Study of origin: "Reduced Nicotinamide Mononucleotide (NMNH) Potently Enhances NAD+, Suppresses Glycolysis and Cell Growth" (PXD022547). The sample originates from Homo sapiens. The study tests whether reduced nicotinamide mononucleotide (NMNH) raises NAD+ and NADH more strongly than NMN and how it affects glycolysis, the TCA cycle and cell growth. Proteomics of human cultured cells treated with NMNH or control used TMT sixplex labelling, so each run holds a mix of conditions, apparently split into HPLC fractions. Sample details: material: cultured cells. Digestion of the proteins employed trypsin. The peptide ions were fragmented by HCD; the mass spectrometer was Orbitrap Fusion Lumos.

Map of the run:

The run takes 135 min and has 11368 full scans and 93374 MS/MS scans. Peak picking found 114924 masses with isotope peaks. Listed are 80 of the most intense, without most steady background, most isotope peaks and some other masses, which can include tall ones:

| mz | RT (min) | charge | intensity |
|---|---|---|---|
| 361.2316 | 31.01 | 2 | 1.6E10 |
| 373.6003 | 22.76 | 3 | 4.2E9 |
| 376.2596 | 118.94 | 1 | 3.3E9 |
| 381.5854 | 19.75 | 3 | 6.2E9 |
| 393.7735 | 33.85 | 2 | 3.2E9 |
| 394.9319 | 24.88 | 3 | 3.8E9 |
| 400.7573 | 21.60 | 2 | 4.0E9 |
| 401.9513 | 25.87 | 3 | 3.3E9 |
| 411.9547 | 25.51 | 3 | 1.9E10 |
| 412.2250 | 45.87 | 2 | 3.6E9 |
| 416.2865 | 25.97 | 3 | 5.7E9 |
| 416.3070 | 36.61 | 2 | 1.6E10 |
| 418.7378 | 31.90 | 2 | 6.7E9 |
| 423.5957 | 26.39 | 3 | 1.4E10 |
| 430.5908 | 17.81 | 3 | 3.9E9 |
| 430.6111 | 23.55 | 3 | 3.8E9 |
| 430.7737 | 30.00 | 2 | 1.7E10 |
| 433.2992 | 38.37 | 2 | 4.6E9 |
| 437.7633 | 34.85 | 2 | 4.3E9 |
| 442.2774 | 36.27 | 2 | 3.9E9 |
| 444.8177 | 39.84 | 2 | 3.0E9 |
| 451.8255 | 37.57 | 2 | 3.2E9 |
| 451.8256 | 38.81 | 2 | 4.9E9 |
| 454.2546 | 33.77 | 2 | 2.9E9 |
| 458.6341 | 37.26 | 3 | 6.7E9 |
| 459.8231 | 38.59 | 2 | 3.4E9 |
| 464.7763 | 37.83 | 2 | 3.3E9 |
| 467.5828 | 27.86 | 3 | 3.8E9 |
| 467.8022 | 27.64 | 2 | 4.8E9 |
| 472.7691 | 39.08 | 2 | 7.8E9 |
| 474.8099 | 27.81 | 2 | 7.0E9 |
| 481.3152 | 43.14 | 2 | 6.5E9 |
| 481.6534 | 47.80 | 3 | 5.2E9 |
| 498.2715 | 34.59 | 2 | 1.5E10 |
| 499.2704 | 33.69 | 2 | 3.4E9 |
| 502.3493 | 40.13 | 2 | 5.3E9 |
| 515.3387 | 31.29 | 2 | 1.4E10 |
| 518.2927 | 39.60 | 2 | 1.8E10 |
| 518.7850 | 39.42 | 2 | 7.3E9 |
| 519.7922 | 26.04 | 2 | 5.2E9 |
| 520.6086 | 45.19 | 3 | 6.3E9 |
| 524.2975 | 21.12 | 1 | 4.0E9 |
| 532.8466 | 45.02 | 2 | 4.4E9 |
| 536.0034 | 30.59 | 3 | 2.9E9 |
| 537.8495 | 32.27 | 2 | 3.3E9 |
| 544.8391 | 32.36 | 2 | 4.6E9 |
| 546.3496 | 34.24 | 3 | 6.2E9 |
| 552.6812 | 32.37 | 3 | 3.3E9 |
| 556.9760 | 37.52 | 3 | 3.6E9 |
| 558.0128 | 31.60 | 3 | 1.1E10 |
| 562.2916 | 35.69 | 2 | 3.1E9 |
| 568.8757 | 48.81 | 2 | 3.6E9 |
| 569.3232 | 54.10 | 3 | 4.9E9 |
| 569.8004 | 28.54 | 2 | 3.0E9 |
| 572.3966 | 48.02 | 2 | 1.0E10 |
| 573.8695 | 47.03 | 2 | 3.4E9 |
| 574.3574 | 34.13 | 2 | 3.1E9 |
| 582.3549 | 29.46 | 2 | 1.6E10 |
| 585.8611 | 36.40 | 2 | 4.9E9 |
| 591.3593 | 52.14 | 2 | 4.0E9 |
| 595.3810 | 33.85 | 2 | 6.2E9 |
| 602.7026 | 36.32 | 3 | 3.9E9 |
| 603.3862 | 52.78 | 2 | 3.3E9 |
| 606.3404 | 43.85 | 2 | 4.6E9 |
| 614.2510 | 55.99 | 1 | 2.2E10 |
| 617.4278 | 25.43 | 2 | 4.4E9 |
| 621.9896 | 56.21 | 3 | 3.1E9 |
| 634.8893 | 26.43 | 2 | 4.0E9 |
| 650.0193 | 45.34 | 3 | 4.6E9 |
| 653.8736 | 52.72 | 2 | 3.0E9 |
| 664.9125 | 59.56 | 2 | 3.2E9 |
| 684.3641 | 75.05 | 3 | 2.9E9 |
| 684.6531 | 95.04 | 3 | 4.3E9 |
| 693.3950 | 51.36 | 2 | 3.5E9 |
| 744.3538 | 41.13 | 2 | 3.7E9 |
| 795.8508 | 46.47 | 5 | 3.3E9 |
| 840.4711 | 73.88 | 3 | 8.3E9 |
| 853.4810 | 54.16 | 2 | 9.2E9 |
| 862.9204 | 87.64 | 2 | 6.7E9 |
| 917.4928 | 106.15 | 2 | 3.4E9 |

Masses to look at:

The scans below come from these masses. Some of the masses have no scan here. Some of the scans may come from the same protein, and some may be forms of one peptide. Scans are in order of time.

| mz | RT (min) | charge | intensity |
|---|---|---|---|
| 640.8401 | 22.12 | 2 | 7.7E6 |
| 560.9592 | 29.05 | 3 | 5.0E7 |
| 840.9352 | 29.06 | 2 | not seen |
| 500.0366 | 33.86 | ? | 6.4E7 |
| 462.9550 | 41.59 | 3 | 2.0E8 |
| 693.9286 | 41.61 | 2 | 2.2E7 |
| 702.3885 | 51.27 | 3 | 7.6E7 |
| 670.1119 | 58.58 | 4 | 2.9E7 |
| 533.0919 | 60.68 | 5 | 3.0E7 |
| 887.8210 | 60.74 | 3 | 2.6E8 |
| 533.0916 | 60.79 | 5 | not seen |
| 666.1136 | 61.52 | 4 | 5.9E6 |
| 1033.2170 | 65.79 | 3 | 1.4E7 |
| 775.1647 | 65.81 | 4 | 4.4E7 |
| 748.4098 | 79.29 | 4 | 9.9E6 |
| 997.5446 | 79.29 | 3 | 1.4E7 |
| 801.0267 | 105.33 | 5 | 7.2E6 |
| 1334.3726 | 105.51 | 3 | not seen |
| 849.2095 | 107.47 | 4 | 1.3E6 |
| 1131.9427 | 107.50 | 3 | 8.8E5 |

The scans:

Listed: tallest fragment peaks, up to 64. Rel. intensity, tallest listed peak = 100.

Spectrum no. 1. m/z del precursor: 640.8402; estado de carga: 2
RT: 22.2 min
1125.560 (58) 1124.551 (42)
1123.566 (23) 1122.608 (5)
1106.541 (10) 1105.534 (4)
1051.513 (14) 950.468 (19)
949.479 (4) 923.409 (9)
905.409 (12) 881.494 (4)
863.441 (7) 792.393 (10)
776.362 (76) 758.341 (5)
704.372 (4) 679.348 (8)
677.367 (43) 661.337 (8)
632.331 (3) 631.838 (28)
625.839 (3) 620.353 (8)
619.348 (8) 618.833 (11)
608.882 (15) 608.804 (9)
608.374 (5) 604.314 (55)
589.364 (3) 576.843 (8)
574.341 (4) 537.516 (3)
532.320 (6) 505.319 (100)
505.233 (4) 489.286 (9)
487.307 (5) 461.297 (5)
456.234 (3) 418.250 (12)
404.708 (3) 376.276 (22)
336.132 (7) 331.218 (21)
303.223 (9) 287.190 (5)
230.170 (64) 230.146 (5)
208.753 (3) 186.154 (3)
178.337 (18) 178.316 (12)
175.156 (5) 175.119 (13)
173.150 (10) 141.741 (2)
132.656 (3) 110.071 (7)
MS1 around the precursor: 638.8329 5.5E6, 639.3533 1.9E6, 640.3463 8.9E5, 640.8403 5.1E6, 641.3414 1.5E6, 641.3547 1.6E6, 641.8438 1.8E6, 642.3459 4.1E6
Annotation: 376.276 y1 | 505.319 y2 | 620.353 y3 | 677.367 y4 | 792.393 y5 | 950.468 y7 | 331.218 b1 | 418.250 b2 | 489.286 b3 | 604.314 b4 | 661.337 b5 | 776.362 b6 | 905.409 b7 | 487.307 y2-H2O | 303.223 a1 | 461.297 a3 | 631.838 precursor-H2O^2+ | 632.331 precursor-NH3^2+ | 230.170 whole tag
Shortlist: {"[TMT6plex]-TSADGN[Deamidated]EK[TMT6plex]": 0.99}

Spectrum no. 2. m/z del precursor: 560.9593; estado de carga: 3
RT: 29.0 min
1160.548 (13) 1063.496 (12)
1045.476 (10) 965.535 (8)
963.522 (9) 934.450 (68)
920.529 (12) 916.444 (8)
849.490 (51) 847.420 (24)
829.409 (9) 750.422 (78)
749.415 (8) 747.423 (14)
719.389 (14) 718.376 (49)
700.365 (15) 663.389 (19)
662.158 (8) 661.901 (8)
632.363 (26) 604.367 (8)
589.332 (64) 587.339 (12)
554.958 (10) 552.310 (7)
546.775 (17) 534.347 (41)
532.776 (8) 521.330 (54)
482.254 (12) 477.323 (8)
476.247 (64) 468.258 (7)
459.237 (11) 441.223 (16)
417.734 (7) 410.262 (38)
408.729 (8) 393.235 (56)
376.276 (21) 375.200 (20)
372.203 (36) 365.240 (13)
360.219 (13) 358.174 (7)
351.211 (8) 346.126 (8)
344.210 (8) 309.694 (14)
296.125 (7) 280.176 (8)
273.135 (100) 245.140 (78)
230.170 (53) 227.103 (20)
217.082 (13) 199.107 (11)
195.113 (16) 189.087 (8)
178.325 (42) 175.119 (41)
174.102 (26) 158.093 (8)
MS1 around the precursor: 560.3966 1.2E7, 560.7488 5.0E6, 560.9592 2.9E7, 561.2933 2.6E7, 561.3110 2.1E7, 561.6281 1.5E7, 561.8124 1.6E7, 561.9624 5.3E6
Annotation: 175.119 y1 | 375.200 y3 | 476.247 y4 | 589.332 y5 | 718.376 y6 | 847.420 y7 | 934.450 y8 | 1063.496 y9 | 1160.548 y10 | 521.330 b2 | 309.694 b3^2+ | 747.423 b4 | 417.734 b5^2+ | 482.254 b6^2+ | 546.775 b7^2+ | 158.093 y1-NH3 | 358.174 y3-NH3 | 700.365 y6-H2O | 829.409 y7-H2O | 916.444 y8-H2O | 1045.476 y9-H2O | 408.729 b5-H2O^2+ | 554.958 precursor-H2O^3+ | 346.126 ESE internal | 230.170 whole tag
Shortlist: {"YK[TMT6plex]PESEELTAER": 0.99}

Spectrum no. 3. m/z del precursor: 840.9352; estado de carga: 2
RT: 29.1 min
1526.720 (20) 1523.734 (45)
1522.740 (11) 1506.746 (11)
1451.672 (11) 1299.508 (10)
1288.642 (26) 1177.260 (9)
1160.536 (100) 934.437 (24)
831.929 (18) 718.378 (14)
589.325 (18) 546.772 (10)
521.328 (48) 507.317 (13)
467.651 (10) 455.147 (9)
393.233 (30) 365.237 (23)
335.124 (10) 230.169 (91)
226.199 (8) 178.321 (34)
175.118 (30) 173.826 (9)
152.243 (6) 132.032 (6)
The same neutral mass as scan 2, at another charge and at about the same time. Shared peaks include scan 2's b2, b7^2+, y1, y5, y6, y8 and y10.
Annotation: 175.118 y1 | 589.325 y5 | 718.378 y6 | 934.437 y8 | 1160.536 y10 | 521.328 b2 | 546.772 b7^2+ | 1506.746 b11 | 1288.642 b9-H2O | 831.929 precursor-H2O^2+ | 230.169 whole tag
Shortlist: {"YK[TMT6plex]PESEELTAER": 0.85, "something else": 0.15}

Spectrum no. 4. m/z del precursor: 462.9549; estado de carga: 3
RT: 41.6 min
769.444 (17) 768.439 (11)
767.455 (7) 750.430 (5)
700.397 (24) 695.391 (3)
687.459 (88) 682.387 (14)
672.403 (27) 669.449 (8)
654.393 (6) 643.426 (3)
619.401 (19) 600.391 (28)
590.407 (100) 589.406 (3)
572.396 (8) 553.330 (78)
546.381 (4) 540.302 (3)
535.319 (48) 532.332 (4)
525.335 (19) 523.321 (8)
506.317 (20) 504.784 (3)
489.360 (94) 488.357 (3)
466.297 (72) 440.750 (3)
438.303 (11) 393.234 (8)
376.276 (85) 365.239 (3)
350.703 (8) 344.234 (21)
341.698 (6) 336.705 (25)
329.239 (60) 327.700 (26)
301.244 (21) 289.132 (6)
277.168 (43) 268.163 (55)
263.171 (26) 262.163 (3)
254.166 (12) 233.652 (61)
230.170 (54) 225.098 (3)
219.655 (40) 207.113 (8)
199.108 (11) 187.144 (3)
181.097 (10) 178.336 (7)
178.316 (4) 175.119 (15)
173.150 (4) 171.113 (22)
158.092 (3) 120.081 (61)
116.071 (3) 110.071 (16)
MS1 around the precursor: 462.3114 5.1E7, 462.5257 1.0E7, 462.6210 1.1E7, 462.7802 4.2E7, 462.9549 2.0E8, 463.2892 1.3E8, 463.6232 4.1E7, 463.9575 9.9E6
Annotation: 376.276 y1 | 489.360 y2 | 590.407 y3 | 687.459 y4 | 344.234 y4^2+ | 329.239 b1 | 466.297 b2 | 233.652 b2^2+ | 553.330 b3 | 277.168 b3^2+ | 700.397 b4 | 350.703 b4^2+ | 572.396 y3-H2O | 669.449 y4-H2O | 535.319 b3-H2O | 268.163 b3-H2O^2+ | 682.387 b4-H2O | 341.698 b4-H2O^2+ | 440.750 b6-H2O^2+ | 301.244 a1 | 438.303 a2 | 525.335 a3 | 672.403 a4 | 171.113 PT-CO internal | 181.097 PT-H2O internal | 199.108 PT internal | 225.098 HS internal | 110.071 imm H | 120.081 imm F | 230.170 whole tag
Shortlist: {"[TMT6plex]-VHSFPTLK[TMT6plex]": 0.99}

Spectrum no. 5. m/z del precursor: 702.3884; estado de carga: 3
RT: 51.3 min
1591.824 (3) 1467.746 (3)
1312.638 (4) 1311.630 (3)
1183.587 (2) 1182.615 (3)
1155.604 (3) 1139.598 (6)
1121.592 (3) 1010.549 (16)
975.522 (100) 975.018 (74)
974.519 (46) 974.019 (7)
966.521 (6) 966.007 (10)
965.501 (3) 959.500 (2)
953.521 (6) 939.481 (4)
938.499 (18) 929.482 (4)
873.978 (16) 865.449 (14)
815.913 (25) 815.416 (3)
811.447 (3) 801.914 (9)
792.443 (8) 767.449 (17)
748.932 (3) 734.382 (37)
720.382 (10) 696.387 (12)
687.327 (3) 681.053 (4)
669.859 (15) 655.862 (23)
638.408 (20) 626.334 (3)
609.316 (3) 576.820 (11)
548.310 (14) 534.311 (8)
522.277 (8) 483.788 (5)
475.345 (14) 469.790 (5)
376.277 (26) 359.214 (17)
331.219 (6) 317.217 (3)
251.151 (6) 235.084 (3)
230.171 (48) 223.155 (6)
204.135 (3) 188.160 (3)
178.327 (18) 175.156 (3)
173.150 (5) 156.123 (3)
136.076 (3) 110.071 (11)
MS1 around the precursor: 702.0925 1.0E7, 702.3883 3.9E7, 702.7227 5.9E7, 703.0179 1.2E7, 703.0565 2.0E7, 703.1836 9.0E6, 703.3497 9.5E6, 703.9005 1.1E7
Annotation: 376.277 y1 | 475.345 y2 | 638.408 y3 | 767.449 y4 | 1010.549 y6 | 1139.598 y7 | 748.932 y8^2+ | 792.443 y9^2+ | 873.978 y10^2+ | 359.214 b1 | 522.277 b2 | 483.788 b4^2+ | 548.310 b5^2+ | 576.820 b6^2+ | 669.859 b7^2+ | 1467.746 b8 | 734.382 b8^2+ | 815.913 b9^2+ | 865.449 b10^2+ | 1121.592 y7-H2O | 331.219 a1 | 696.387 precursor-H2O^3+ | 136.076 imm Y | 230.171 whole tag
Shortlist: {"[TMT6plex]-EYSK[TMT6plex]EGWEYVK[TMT6plex]": 0.99}

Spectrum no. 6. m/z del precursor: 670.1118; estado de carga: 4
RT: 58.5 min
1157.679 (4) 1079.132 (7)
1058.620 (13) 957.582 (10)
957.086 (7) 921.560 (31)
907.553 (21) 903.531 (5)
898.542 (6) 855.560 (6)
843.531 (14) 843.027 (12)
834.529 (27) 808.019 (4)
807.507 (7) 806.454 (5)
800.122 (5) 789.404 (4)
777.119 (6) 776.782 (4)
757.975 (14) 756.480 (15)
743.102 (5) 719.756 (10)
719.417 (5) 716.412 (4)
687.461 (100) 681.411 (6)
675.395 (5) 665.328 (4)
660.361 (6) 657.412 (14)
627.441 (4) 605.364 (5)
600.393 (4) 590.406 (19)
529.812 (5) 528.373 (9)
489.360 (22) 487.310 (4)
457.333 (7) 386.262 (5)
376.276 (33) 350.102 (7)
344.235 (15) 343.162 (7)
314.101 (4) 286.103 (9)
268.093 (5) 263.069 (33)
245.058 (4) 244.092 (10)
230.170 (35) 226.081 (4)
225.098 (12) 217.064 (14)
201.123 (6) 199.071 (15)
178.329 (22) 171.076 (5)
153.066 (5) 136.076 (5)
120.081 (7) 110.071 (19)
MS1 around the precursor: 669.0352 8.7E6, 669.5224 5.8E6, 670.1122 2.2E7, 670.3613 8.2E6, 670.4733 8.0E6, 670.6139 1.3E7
Against scan 4, this peptide measures about 1290.58 Da heavier. Recurring here: that scan's y1, y2, y3, y4 and y4^2+.
Annotation: 376.276 y1 | 489.360 y2 | 590.406 y3 | 687.461 y4 | 344.235 y4^2+ | 834.529 y5 | 921.560 y6 | 1058.620 y7 | 529.812 y7^2+ | 1157.679 y8 | 757.975 y9^2+ | 807.507 y10^2+ | 843.027 y11^2+ | 907.553 y12^2+ | 605.364 y12^3+ | 957.086 y13^2+ | 681.411 y14^3+ | 719.417 y15^3+ | 743.102 y16^3+ | 776.782 y17^3+ | 263.069 b2 | 350.102 b3 | 898.542 y12-H2O^2+ | 199.071 b2-CH4SO | 245.058 b2-H2O | 286.103 b3-CH4SO | 225.098 HS internal | 226.081 NE-H2O internal | 244.092 NE internal | 343.162 NEV internal | 457.333 VK[TMT6plex] internal | 528.373 AVK[TMT6plex] internal | 627.441 AVK[TMT6plex]V internal | 657.412 EAVK[TMT6plex] internal | 110.071 imm H | 120.081 imm F | 230.170 whole tag | 719.756 y15^3+ isotope | 777.119 y17^3+ isotope | 843.531 y11^2+ isotope | 957.582 y13^2+ isotope
Shortlist: {"M[Oxidation]DSTANEVEAVK[TMT6plex]VHSFPTLK[TMT6plex]": 0.99}

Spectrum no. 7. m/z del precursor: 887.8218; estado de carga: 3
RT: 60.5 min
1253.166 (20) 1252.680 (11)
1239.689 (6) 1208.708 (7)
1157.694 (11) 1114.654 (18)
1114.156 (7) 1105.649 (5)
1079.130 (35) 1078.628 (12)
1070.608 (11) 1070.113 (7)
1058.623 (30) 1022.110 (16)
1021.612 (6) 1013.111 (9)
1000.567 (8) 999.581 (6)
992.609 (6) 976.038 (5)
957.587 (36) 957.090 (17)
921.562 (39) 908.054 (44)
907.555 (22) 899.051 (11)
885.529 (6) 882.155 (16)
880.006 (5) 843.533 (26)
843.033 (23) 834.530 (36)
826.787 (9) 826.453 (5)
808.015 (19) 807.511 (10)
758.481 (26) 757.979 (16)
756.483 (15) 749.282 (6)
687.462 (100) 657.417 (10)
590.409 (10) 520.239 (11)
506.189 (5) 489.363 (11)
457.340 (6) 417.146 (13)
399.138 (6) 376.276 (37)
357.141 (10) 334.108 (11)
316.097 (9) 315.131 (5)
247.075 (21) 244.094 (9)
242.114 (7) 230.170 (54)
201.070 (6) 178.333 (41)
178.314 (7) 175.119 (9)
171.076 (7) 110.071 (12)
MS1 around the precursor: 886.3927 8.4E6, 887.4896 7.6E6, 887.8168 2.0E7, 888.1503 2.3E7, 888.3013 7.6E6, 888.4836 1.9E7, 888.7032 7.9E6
Against scan 6, the neutral mass is about 15.97 Da lighter. Recurring here: that scan's y6, y7, y8, y9^2+, y10^2+, y11^2+, y12^2+ and y13^2+.
Annotation: 376.276 y1 | 489.363 y2 | 590.409 y3 | 687.462 y4 | 834.530 y5 | 921.562 y6 | 1058.623 y7 | 1157.694 y8 | 757.979 y9^2+ | 807.511 y10^2+ | 843.033 y11^2+ | 907.555 y12^2+ | 957.090 y13^2+ | 1021.612 y14^2+ | 1078.628 y15^2+ | 1114.156 y16^2+ | 247.075 b2 | 334.108 b3 | 506.189 b5 | 749.282 b7 | 899.051 y12-NH3^2+ | 1070.113 y15-NH3^2+ | 1105.649 y16-NH3^2+ | 316.097 b3-H2O | 417.146 b4-H2O | 882.155 precursor-NH3^3+ | 244.094 NE internal | 315.131 ANE internal | 657.417 EAVK[TMT6plex] internal | 110.071 imm H | 230.170 whole tag | 758.481 y9^2+ isotope | 808.015 y10^2+ isotope | 843.533 y11^2+ isotope | 908.054 y12^2+ isotope | 957.587 y13^2+ isotope | 1070.608 y15-NH3^2+ isotope | 1114.654 y16^2+ isotope
Shortlist: {"MDSTANEVEAVK[TMT6plex]VHSFPTLK[TMT6plex]": 0.90}

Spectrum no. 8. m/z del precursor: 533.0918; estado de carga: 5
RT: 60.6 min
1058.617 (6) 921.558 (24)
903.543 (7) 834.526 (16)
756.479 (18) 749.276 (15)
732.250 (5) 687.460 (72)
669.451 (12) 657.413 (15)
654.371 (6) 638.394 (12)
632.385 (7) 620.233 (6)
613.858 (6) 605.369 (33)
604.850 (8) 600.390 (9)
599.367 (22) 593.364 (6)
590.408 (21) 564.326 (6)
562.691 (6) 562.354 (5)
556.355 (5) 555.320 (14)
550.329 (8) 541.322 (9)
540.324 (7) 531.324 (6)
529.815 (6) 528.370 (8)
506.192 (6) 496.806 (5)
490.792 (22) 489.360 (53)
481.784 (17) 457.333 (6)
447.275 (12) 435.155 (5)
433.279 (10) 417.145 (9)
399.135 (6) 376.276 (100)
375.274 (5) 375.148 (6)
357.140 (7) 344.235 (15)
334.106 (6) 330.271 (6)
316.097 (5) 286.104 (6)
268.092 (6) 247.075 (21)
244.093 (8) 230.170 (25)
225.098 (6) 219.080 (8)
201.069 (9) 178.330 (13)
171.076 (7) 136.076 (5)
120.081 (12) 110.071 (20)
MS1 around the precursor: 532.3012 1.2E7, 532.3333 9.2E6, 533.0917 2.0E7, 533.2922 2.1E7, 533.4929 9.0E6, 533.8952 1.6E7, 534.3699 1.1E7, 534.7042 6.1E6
Same neutral mass as scan 7, in a different charge state and at about the same time. Recurring here: that scan's b7, y1, y2, y3, y4, y5, y6 and y7.
Annotation: 376.276 y1 | 489.360 y2 | 590.408 y3 | 687.460 y4 | 344.235 y4^2+ | 834.526 y5 | 921.558 y6 | 1058.617 y7 | 529.815 y7^2+ | 562.354 y11^3+ | 605.369 y12^3+ | 638.394 y13^3+ | 247.075 b2 | 334.106 b3 | 435.155 b4 | 506.192 b5 | 620.233 b6 | 749.276 b7 | 669.451 y4-H2O | 903.543 y6-H2O | 316.097 b3-H2O | 417.145 b4-H2O | 732.250 b7-NH3 | 219.080 a2 | 225.098 HS internal | 244.093 NE internal | 375.148 DSTA internal | 457.333 VK[TMT6plex] internal | 528.370 AVK[TMT6plex] internal | 657.413 EAVK[TMT6plex] internal | 110.071 imm H | 120.081 imm F | 230.170 whole tag | 562.691 y11^3+ isotope
Shortlist: {"MDSTANEVEAVK[TMT6plex]VHSFPTLK[TMT6plex]": 0.99}

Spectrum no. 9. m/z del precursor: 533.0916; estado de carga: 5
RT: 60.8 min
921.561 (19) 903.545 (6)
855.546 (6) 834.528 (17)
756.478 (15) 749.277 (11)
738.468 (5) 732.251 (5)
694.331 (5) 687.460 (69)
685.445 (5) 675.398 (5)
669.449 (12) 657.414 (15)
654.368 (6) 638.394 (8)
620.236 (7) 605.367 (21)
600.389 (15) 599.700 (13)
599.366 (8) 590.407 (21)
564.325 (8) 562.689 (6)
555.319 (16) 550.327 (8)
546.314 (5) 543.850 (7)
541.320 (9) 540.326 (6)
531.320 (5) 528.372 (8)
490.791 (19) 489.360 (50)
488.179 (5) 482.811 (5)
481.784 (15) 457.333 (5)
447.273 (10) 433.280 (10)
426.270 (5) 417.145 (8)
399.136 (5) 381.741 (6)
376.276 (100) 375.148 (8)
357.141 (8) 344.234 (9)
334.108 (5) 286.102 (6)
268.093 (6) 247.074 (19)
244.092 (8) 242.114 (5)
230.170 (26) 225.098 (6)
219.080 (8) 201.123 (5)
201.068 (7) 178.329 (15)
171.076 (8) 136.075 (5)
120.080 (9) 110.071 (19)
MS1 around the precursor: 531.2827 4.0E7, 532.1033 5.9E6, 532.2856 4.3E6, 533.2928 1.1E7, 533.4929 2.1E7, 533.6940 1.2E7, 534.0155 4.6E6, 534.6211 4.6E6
The same precursor as scan 8 and at about the same time. The peaks in common include scan 8's y2, y3, y4, y4^2+, y5, y6, y12^3+ and y13^3+.
Annotation: 376.276 y1 | 489.360 y2 | 590.407 y3 | 687.460 y4 | 344.234 y4^2+ | 834.528 y5 | 921.561 y6 | 605.367 y12^3+ | 638.394 y13^3+ | 247.074 b2 | 334.108 b3 | 620.236 b6 | 749.277 b7 | 669.449 y4-H2O | 903.545 y6-H2O | 417.145 b4-H2O | 488.179 b5-H2O | 732.251 b7-NH3 | 219.080 a2 | 225.098 HS internal | 244.092 NE internal | 375.148 DSTA internal | 457.333 VK[TMT6plex] internal | 528.372 AVK[TMT6plex] internal | 657.414 EAVK[TMT6plex] internal | 110.071 imm H | 120.080 imm F | 230.170 whole tag
Shortlist: {"MDSTANEVEAVK[TMT6plex]VHSFPTLK[TMT6plex]": 0.99}

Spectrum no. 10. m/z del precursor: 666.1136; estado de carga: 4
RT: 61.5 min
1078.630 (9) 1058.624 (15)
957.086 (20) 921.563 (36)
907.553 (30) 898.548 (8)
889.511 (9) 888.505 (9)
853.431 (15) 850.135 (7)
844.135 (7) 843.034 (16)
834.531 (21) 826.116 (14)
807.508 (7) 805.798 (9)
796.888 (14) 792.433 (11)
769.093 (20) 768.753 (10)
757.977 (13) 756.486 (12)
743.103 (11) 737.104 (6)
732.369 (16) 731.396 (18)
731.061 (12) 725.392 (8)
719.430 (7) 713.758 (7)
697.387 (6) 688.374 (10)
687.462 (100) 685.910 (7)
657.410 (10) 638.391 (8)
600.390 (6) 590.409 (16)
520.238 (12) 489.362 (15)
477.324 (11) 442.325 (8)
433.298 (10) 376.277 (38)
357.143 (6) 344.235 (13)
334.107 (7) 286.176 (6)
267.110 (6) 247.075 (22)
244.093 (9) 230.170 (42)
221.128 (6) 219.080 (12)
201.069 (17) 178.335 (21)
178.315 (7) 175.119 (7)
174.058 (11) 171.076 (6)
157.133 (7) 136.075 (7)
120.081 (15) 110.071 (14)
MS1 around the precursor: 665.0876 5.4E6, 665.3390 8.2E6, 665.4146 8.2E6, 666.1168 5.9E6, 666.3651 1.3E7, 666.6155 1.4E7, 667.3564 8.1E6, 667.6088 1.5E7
Same neutral mass as scan 8, at another charge. The peaks in common include that scan's y2, y3, y4, y4^2+, y5, y6, y7 and y13^3+.
Annotation: 376.277 y1 | 489.362 y2 | 590.409 y3 | 687.462 y4 | 344.235 y4^2+ | 834.531 y5 | 921.563 y6 | 1058.624 y7 | 757.977 y9^2+ | 807.508 y10^2+ | 843.034 y11^2+ | 907.553 y12^2+ | 957.086 y13^2+ | 638.391 y13^3+ | 1078.630 y15^2+ | 719.430 y15^3+ | 743.103 y16^3+ | 805.798 y18^3+ | 844.135 y19^3+ | 247.075 b2 | 334.107 b3 | 898.548 y12-H2O^2+ | 219.080 a2 | 244.093 NE internal | 657.410 EAVK[TMT6plex] internal | 110.071 imm H | 120.081 imm F | 230.170 whole tag
Shortlist: {"MDSTANEVEAVK[TMT6plex]VHSFPTLK[TMT6plex]": 0.99}

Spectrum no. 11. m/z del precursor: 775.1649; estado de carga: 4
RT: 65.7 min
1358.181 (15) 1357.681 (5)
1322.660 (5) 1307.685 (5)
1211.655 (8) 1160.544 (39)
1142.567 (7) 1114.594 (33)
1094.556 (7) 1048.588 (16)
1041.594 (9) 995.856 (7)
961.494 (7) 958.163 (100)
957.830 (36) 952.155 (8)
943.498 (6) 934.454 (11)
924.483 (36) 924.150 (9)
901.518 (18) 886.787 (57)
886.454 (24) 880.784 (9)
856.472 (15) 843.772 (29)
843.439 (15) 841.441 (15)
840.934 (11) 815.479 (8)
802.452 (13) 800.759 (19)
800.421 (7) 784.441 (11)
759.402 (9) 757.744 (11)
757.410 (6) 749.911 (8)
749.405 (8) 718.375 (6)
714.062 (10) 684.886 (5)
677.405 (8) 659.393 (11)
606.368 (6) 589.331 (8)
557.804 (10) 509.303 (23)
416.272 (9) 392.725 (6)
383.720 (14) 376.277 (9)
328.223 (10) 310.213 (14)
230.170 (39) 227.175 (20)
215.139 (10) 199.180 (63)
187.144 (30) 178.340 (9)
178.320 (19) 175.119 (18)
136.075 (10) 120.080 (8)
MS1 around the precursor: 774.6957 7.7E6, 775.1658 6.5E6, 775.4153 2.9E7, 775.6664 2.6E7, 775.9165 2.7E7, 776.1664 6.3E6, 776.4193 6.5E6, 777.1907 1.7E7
Relative to scan 2, the neutral mass is about 1416.77 Da heavier. Shared peaks include scan 2's y1, y5, y6, y8 and y10.
Annotation: 175.119 y1 | 589.331 y5 | 718.375 y6 | 934.454 y8 | 1160.544 y10 | 759.402 y11^2+ | 840.934 y12^2+ | 757.410 y15^3+ | 800.421 y16^3+ | 843.439 y17^3+ | 886.454 y18^3+ | 924.150 y19^3+ | 957.830 y20^3+ | 227.175 b2 | 328.223 b3 | 310.213 b3-H2O | 199.180 a2 | 136.075 imm Y | 230.170 whole tag | 757.744 y15^3+ isotope | 800.759 y16^3+ isotope | 841.441 y12^2+ isotope | 843.772 y17^3+ isotope | 886.787 y18^3+ isotope | 958.163 y20^3+ isotope
Shortlist: {"LITLEEEMTK[TMT6plex]YK[TMT6plex]PESEELTAER": 0.99}

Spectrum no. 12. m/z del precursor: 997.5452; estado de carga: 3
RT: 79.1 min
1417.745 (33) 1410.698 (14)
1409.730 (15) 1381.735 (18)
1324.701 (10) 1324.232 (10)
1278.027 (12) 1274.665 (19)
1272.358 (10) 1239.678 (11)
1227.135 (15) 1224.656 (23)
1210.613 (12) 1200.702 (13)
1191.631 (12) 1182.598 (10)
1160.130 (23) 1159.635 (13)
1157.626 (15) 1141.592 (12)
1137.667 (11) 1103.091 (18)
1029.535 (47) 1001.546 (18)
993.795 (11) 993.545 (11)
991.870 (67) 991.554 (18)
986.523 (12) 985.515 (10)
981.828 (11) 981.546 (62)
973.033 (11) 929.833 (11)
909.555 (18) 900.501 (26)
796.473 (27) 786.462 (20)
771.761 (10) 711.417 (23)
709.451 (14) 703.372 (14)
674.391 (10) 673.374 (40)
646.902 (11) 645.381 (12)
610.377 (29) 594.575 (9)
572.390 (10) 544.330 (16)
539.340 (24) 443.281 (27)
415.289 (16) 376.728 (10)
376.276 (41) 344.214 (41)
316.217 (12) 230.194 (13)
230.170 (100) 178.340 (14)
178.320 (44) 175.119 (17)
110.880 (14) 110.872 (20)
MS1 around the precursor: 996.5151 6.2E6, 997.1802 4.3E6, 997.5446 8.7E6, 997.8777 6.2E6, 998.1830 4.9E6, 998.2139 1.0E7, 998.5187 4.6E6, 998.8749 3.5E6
Annotation: 376.276 y1 | 539.340 y2 | 610.377 y3 | 709.451 y4 | 796.473 y5 | 909.555 y6 | 646.902 y9^2+ | 711.417 y10^2+ | 981.546 y15^2+ | 1103.091 y17^2+ | 1159.635 y18^2+ | 1274.665 y20^2+ | 344.214 b1 | 443.281 b2 | 544.330 b3 | 673.374 b4 | 786.462 b5 | 900.501 b6 | 1029.535 b7 | 1239.678 b9 | 1141.592 b18^2+ | 973.033 y15-NH3^2+ | 316.217 a1 | 415.289 a2 | 645.381 a4 | 1001.546 a7 | 991.554 precursor-H2O^3+ | 991.870 precursor-NH3^3+ | 230.170 whole tag | 1160.130 y18^2+ isotope
Shortlist: {"[TMT6plex]-NVTELNEPLSNEERNLLSVAYK[TMT6plex]": 0.99}

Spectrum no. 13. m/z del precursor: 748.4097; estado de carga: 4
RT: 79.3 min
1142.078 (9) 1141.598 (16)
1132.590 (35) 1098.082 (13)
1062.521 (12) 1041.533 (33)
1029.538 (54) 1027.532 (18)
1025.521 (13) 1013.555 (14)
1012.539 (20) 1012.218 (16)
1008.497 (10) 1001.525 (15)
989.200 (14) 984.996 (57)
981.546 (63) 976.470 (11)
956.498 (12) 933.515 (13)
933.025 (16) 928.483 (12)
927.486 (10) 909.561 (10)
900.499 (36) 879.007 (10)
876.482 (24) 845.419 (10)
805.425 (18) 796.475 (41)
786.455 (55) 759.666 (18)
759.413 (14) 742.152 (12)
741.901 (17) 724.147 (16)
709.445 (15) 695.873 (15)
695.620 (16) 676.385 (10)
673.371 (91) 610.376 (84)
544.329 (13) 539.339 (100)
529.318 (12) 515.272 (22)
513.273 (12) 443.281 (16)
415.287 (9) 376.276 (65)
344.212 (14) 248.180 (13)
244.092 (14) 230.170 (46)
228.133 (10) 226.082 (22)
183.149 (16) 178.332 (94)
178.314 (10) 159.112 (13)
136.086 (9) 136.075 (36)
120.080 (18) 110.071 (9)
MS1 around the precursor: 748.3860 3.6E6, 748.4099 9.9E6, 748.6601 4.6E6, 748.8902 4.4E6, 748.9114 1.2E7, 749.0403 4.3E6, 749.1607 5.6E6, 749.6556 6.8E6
Same neutral mass as scan 12, in a different charge state and at about the same time. Recurring here: scan 12's b18^2+, y1, y2, y3, y4, y5, y6 and y15^2+.
Annotation: 376.276 y1 | 539.339 y2 | 610.376 y3 | 709.445 y4 | 796.475 y5 | 909.561 y6 | 876.482 y13^2+ | 933.025 y14^2+ | 981.546 y15^2+ | 344.212 b1 | 443.281 b2 | 544.329 b3 | 673.371 b4 | 786.455 b5 | 900.499 b6 | 1029.538 b7 | 984.996 b15^2+ | 1041.533 b16^2+ | 1098.082 b17^2+ | 1141.598 b18^2+ | 1132.590 b18-H2O^2+ | 415.287 a2 | 226.082 NE-H2O internal | 228.133 LN internal | 244.092 NE internal | 136.075 imm Y | 230.170 whole tag
Shortlist: {"[TMT6plex]-NVTELNEPLSNEERNLLSVAYK[TMT6plex]": 0.99}

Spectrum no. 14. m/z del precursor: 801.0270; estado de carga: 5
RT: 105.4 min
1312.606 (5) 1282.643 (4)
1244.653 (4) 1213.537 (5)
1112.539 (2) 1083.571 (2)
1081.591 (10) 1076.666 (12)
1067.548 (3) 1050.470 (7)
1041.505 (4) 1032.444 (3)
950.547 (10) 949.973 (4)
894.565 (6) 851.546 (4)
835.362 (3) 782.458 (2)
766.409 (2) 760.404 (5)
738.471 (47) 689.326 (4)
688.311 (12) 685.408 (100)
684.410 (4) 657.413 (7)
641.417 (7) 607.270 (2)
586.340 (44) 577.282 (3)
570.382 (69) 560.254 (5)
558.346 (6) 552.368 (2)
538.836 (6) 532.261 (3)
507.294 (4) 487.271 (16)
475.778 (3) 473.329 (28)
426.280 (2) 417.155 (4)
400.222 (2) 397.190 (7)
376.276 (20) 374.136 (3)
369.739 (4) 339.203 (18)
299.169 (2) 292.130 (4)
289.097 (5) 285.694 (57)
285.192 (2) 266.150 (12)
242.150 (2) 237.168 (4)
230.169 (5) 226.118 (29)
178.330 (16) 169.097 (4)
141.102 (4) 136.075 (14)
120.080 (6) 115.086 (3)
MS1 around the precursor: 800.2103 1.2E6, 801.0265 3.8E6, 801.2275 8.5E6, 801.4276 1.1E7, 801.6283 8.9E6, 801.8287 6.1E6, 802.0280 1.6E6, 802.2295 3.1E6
Annotation: 376.276 y1 | 473.329 y2 | 237.168 y2^2+ | 570.382 y3 | 285.694 y3^2+ | 641.417 y4 | 738.471 y5 | 369.739 y5^2+ | 426.280 y6^2+ | 1076.666 y8 | 538.836 y8^2+ | 487.271 b3 | 586.340 b4 | 685.408 b5 | 782.458 b6 | 950.547 b8 | 1081.591 b9 | 1244.653 b10 | 552.368 y3-H2O | 558.346 a4 | 657.413 a5 | 141.102 PA-CO internal | 169.097 PA internal | 226.118 PQ internal | 242.150 LQ internal | 266.150 PPA internal | 289.097 C[Carbamidomethyl]Q internal | 292.130 YQ internal | 299.169 GLQ internal | 339.203 QIP internal | 397.190 PPAM internal | 417.155 C[Carbamidomethyl]QQ internal | 507.294 PQLPA internal | 560.254 PPAMY internal | 688.311 PPAMYQ internal | 120.080 imm F | 136.075 imm Y | 230.169 whole tag
Shortlist: {"[TMT6plex]-AGEVVPPAMYQFSQYVC[Carbamidomethyl]QQTGLQIPQLPAPPK[TMT6plex]": 0.90}

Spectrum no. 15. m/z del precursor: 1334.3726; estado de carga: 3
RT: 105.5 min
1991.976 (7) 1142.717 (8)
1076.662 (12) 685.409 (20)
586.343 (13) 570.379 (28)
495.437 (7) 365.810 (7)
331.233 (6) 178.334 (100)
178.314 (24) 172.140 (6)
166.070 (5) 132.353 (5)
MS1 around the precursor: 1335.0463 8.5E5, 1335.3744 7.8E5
The same neutral mass as scan 14, in a different charge state and at about the same time. The peaks in common include that scan's b4, b5, y3 and y8.
Annotation: 570.379 y3 | 1076.662 y8 | 586.343 b4 | 685.409 b5
Shortlist: {"[TMT6plex]-AGEVVPPAMYQFSQYVC[Carbamidomethyl]QQTGLQIPQLPAPPK[TMT6plex]": 0.60, "something else": 0.40}

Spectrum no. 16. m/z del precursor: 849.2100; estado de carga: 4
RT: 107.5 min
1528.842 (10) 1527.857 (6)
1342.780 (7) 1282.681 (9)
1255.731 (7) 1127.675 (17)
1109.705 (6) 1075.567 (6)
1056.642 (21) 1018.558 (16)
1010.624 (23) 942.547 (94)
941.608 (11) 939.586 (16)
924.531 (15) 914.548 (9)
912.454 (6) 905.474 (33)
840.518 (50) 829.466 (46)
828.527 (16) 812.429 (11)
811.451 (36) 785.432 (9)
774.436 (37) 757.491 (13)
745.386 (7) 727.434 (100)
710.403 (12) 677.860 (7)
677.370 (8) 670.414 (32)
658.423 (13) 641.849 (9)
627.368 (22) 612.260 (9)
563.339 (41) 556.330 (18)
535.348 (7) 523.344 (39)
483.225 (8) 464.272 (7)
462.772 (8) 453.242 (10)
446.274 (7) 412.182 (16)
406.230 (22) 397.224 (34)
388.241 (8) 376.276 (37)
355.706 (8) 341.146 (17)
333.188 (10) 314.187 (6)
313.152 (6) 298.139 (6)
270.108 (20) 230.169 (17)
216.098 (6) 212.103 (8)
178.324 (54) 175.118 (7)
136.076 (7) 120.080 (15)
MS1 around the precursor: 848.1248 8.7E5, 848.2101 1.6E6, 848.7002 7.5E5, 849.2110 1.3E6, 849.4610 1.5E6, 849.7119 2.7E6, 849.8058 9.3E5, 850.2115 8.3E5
Annotation: 376.276 y1 | 523.344 y2 | 670.414 y3 | 727.434 y4 | 840.518 y5 | 939.586 y6 | 1010.624 y7 | 388.241 b2 | 556.330 b4 | 627.368 b5 | 829.466 b7 | 942.547 b8 | 1282.681 b12 | 355.706 y4-NH3^2+ | 710.403 b6-H2O | 811.451 b7-H2O | 924.531 b8-H2O | 914.548 a8 | 270.108 PDG internal | 341.146 PDGA internal | 412.182 PDGAA internal | 120.080 imm F | 230.169 whole tag
Shortlist: {"[TMT6plex]-TGPAATTLPDGAAAESLVESSEVAVIGFFK[TMT6plex]": 0.90}

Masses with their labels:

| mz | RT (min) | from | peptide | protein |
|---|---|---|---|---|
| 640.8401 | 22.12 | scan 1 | [TMT6plex]-TSADGN[Deamidated]EK[TMT6plex] | YWHAG |
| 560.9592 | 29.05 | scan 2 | YK[TMT6plex]PESEELTAER | P4HB |
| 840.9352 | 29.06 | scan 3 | YK[TMT6plex]PESEELTAER | P4HB |
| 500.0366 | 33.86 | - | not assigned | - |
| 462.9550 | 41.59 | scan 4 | [TMT6plex]-VHSFPTLK[TMT6plex] | P4HB |
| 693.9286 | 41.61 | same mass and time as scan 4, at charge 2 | [TMT6plex]-VHSFPTLK[TMT6plex] | P4HB |
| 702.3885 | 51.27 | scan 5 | [TMT6plex]-EYSK[TMT6plex]EGWEYVK[TMT6plex] | MICOS13 |
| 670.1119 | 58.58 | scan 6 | M[Oxidation]DSTANEVEAVK[TMT6plex]VHSFPTLK[TMT6plex] | P4HB |
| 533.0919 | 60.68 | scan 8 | MDSTANEVEAVK[TMT6plex]VHSFPTLK[TMT6plex] | P4HB |
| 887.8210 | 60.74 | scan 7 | MDSTANEVEAVK[TMT6plex]VHSFPTLK[TMT6plex] | P4HB |
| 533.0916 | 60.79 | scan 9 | MDSTANEVEAVK[TMT6plex]VHSFPTLK[TMT6plex] | P4HB |
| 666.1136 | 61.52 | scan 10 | MDSTANEVEAVK[TMT6plex]VHSFPTLK[TMT6plex] | P4HB |
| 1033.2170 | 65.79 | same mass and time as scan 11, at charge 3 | LITLEEEMTK[TMT6plex]YK[TMT6plex]PESEELTAER | P4HB |
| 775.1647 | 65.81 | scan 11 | LITLEEEMTK[TMT6plex]YK[TMT6plex]PESEELTAER | P4HB |
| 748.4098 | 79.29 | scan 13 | [TMT6plex]-NVTELNEPLSNEERNLLSVAYK[TMT6plex] | YWHAG |
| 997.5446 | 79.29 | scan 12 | [TMT6plex]-NVTELNEPLSNEERNLLSVAYK[TMT6plex] | YWHAG |
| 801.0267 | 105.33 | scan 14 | [TMT6plex]-AGEVVPPAMYQFSQYVC[Carbamidomethyl]QQTGLQIPQLPAPPK[TMT6plex] | MICOS13 |
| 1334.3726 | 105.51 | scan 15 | [TMT6plex]-AGEVVPPAMYQFSQYVC[Carbamidomethyl]QQTGLQIPQLPAPPK[TMT6plex] (uncertain) | MICOS13, if the peptide is right |
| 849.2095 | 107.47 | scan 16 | [TMT6plex]-TGPAATTLPDGAAAESLVESSEVAVIGFFK[TMT6plex] | P4HB |
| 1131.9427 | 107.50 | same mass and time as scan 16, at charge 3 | [TMT6plex]-TGPAATTLPDGAAAESLVESSEVAVIGFFK[TMT6plex] | P4HB |

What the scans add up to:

- Scans 1, 12 and 13: 2 peptides of 14-3-3 protein gamma (YWHAG, P61981). These scans cover residues 29-50 and 70-77 of its 247 residues.
- Scans 2, 3, 4, 6, 7, 8, 9, 10, 11 and 16: 5 peptides of Protein disulfide-isomerase (P4HB, P07237). These scans cover residues 133-162, 317-338 and 425-444 of its 508 residues.
- Scans 5 and 14: 2 peptides of MICOS complex subunit MIC13 (MICOS13, Q5XKP0). These scans cover residues 44-75 and 104-114 of its 118 residues. Scan 15 may belong here too.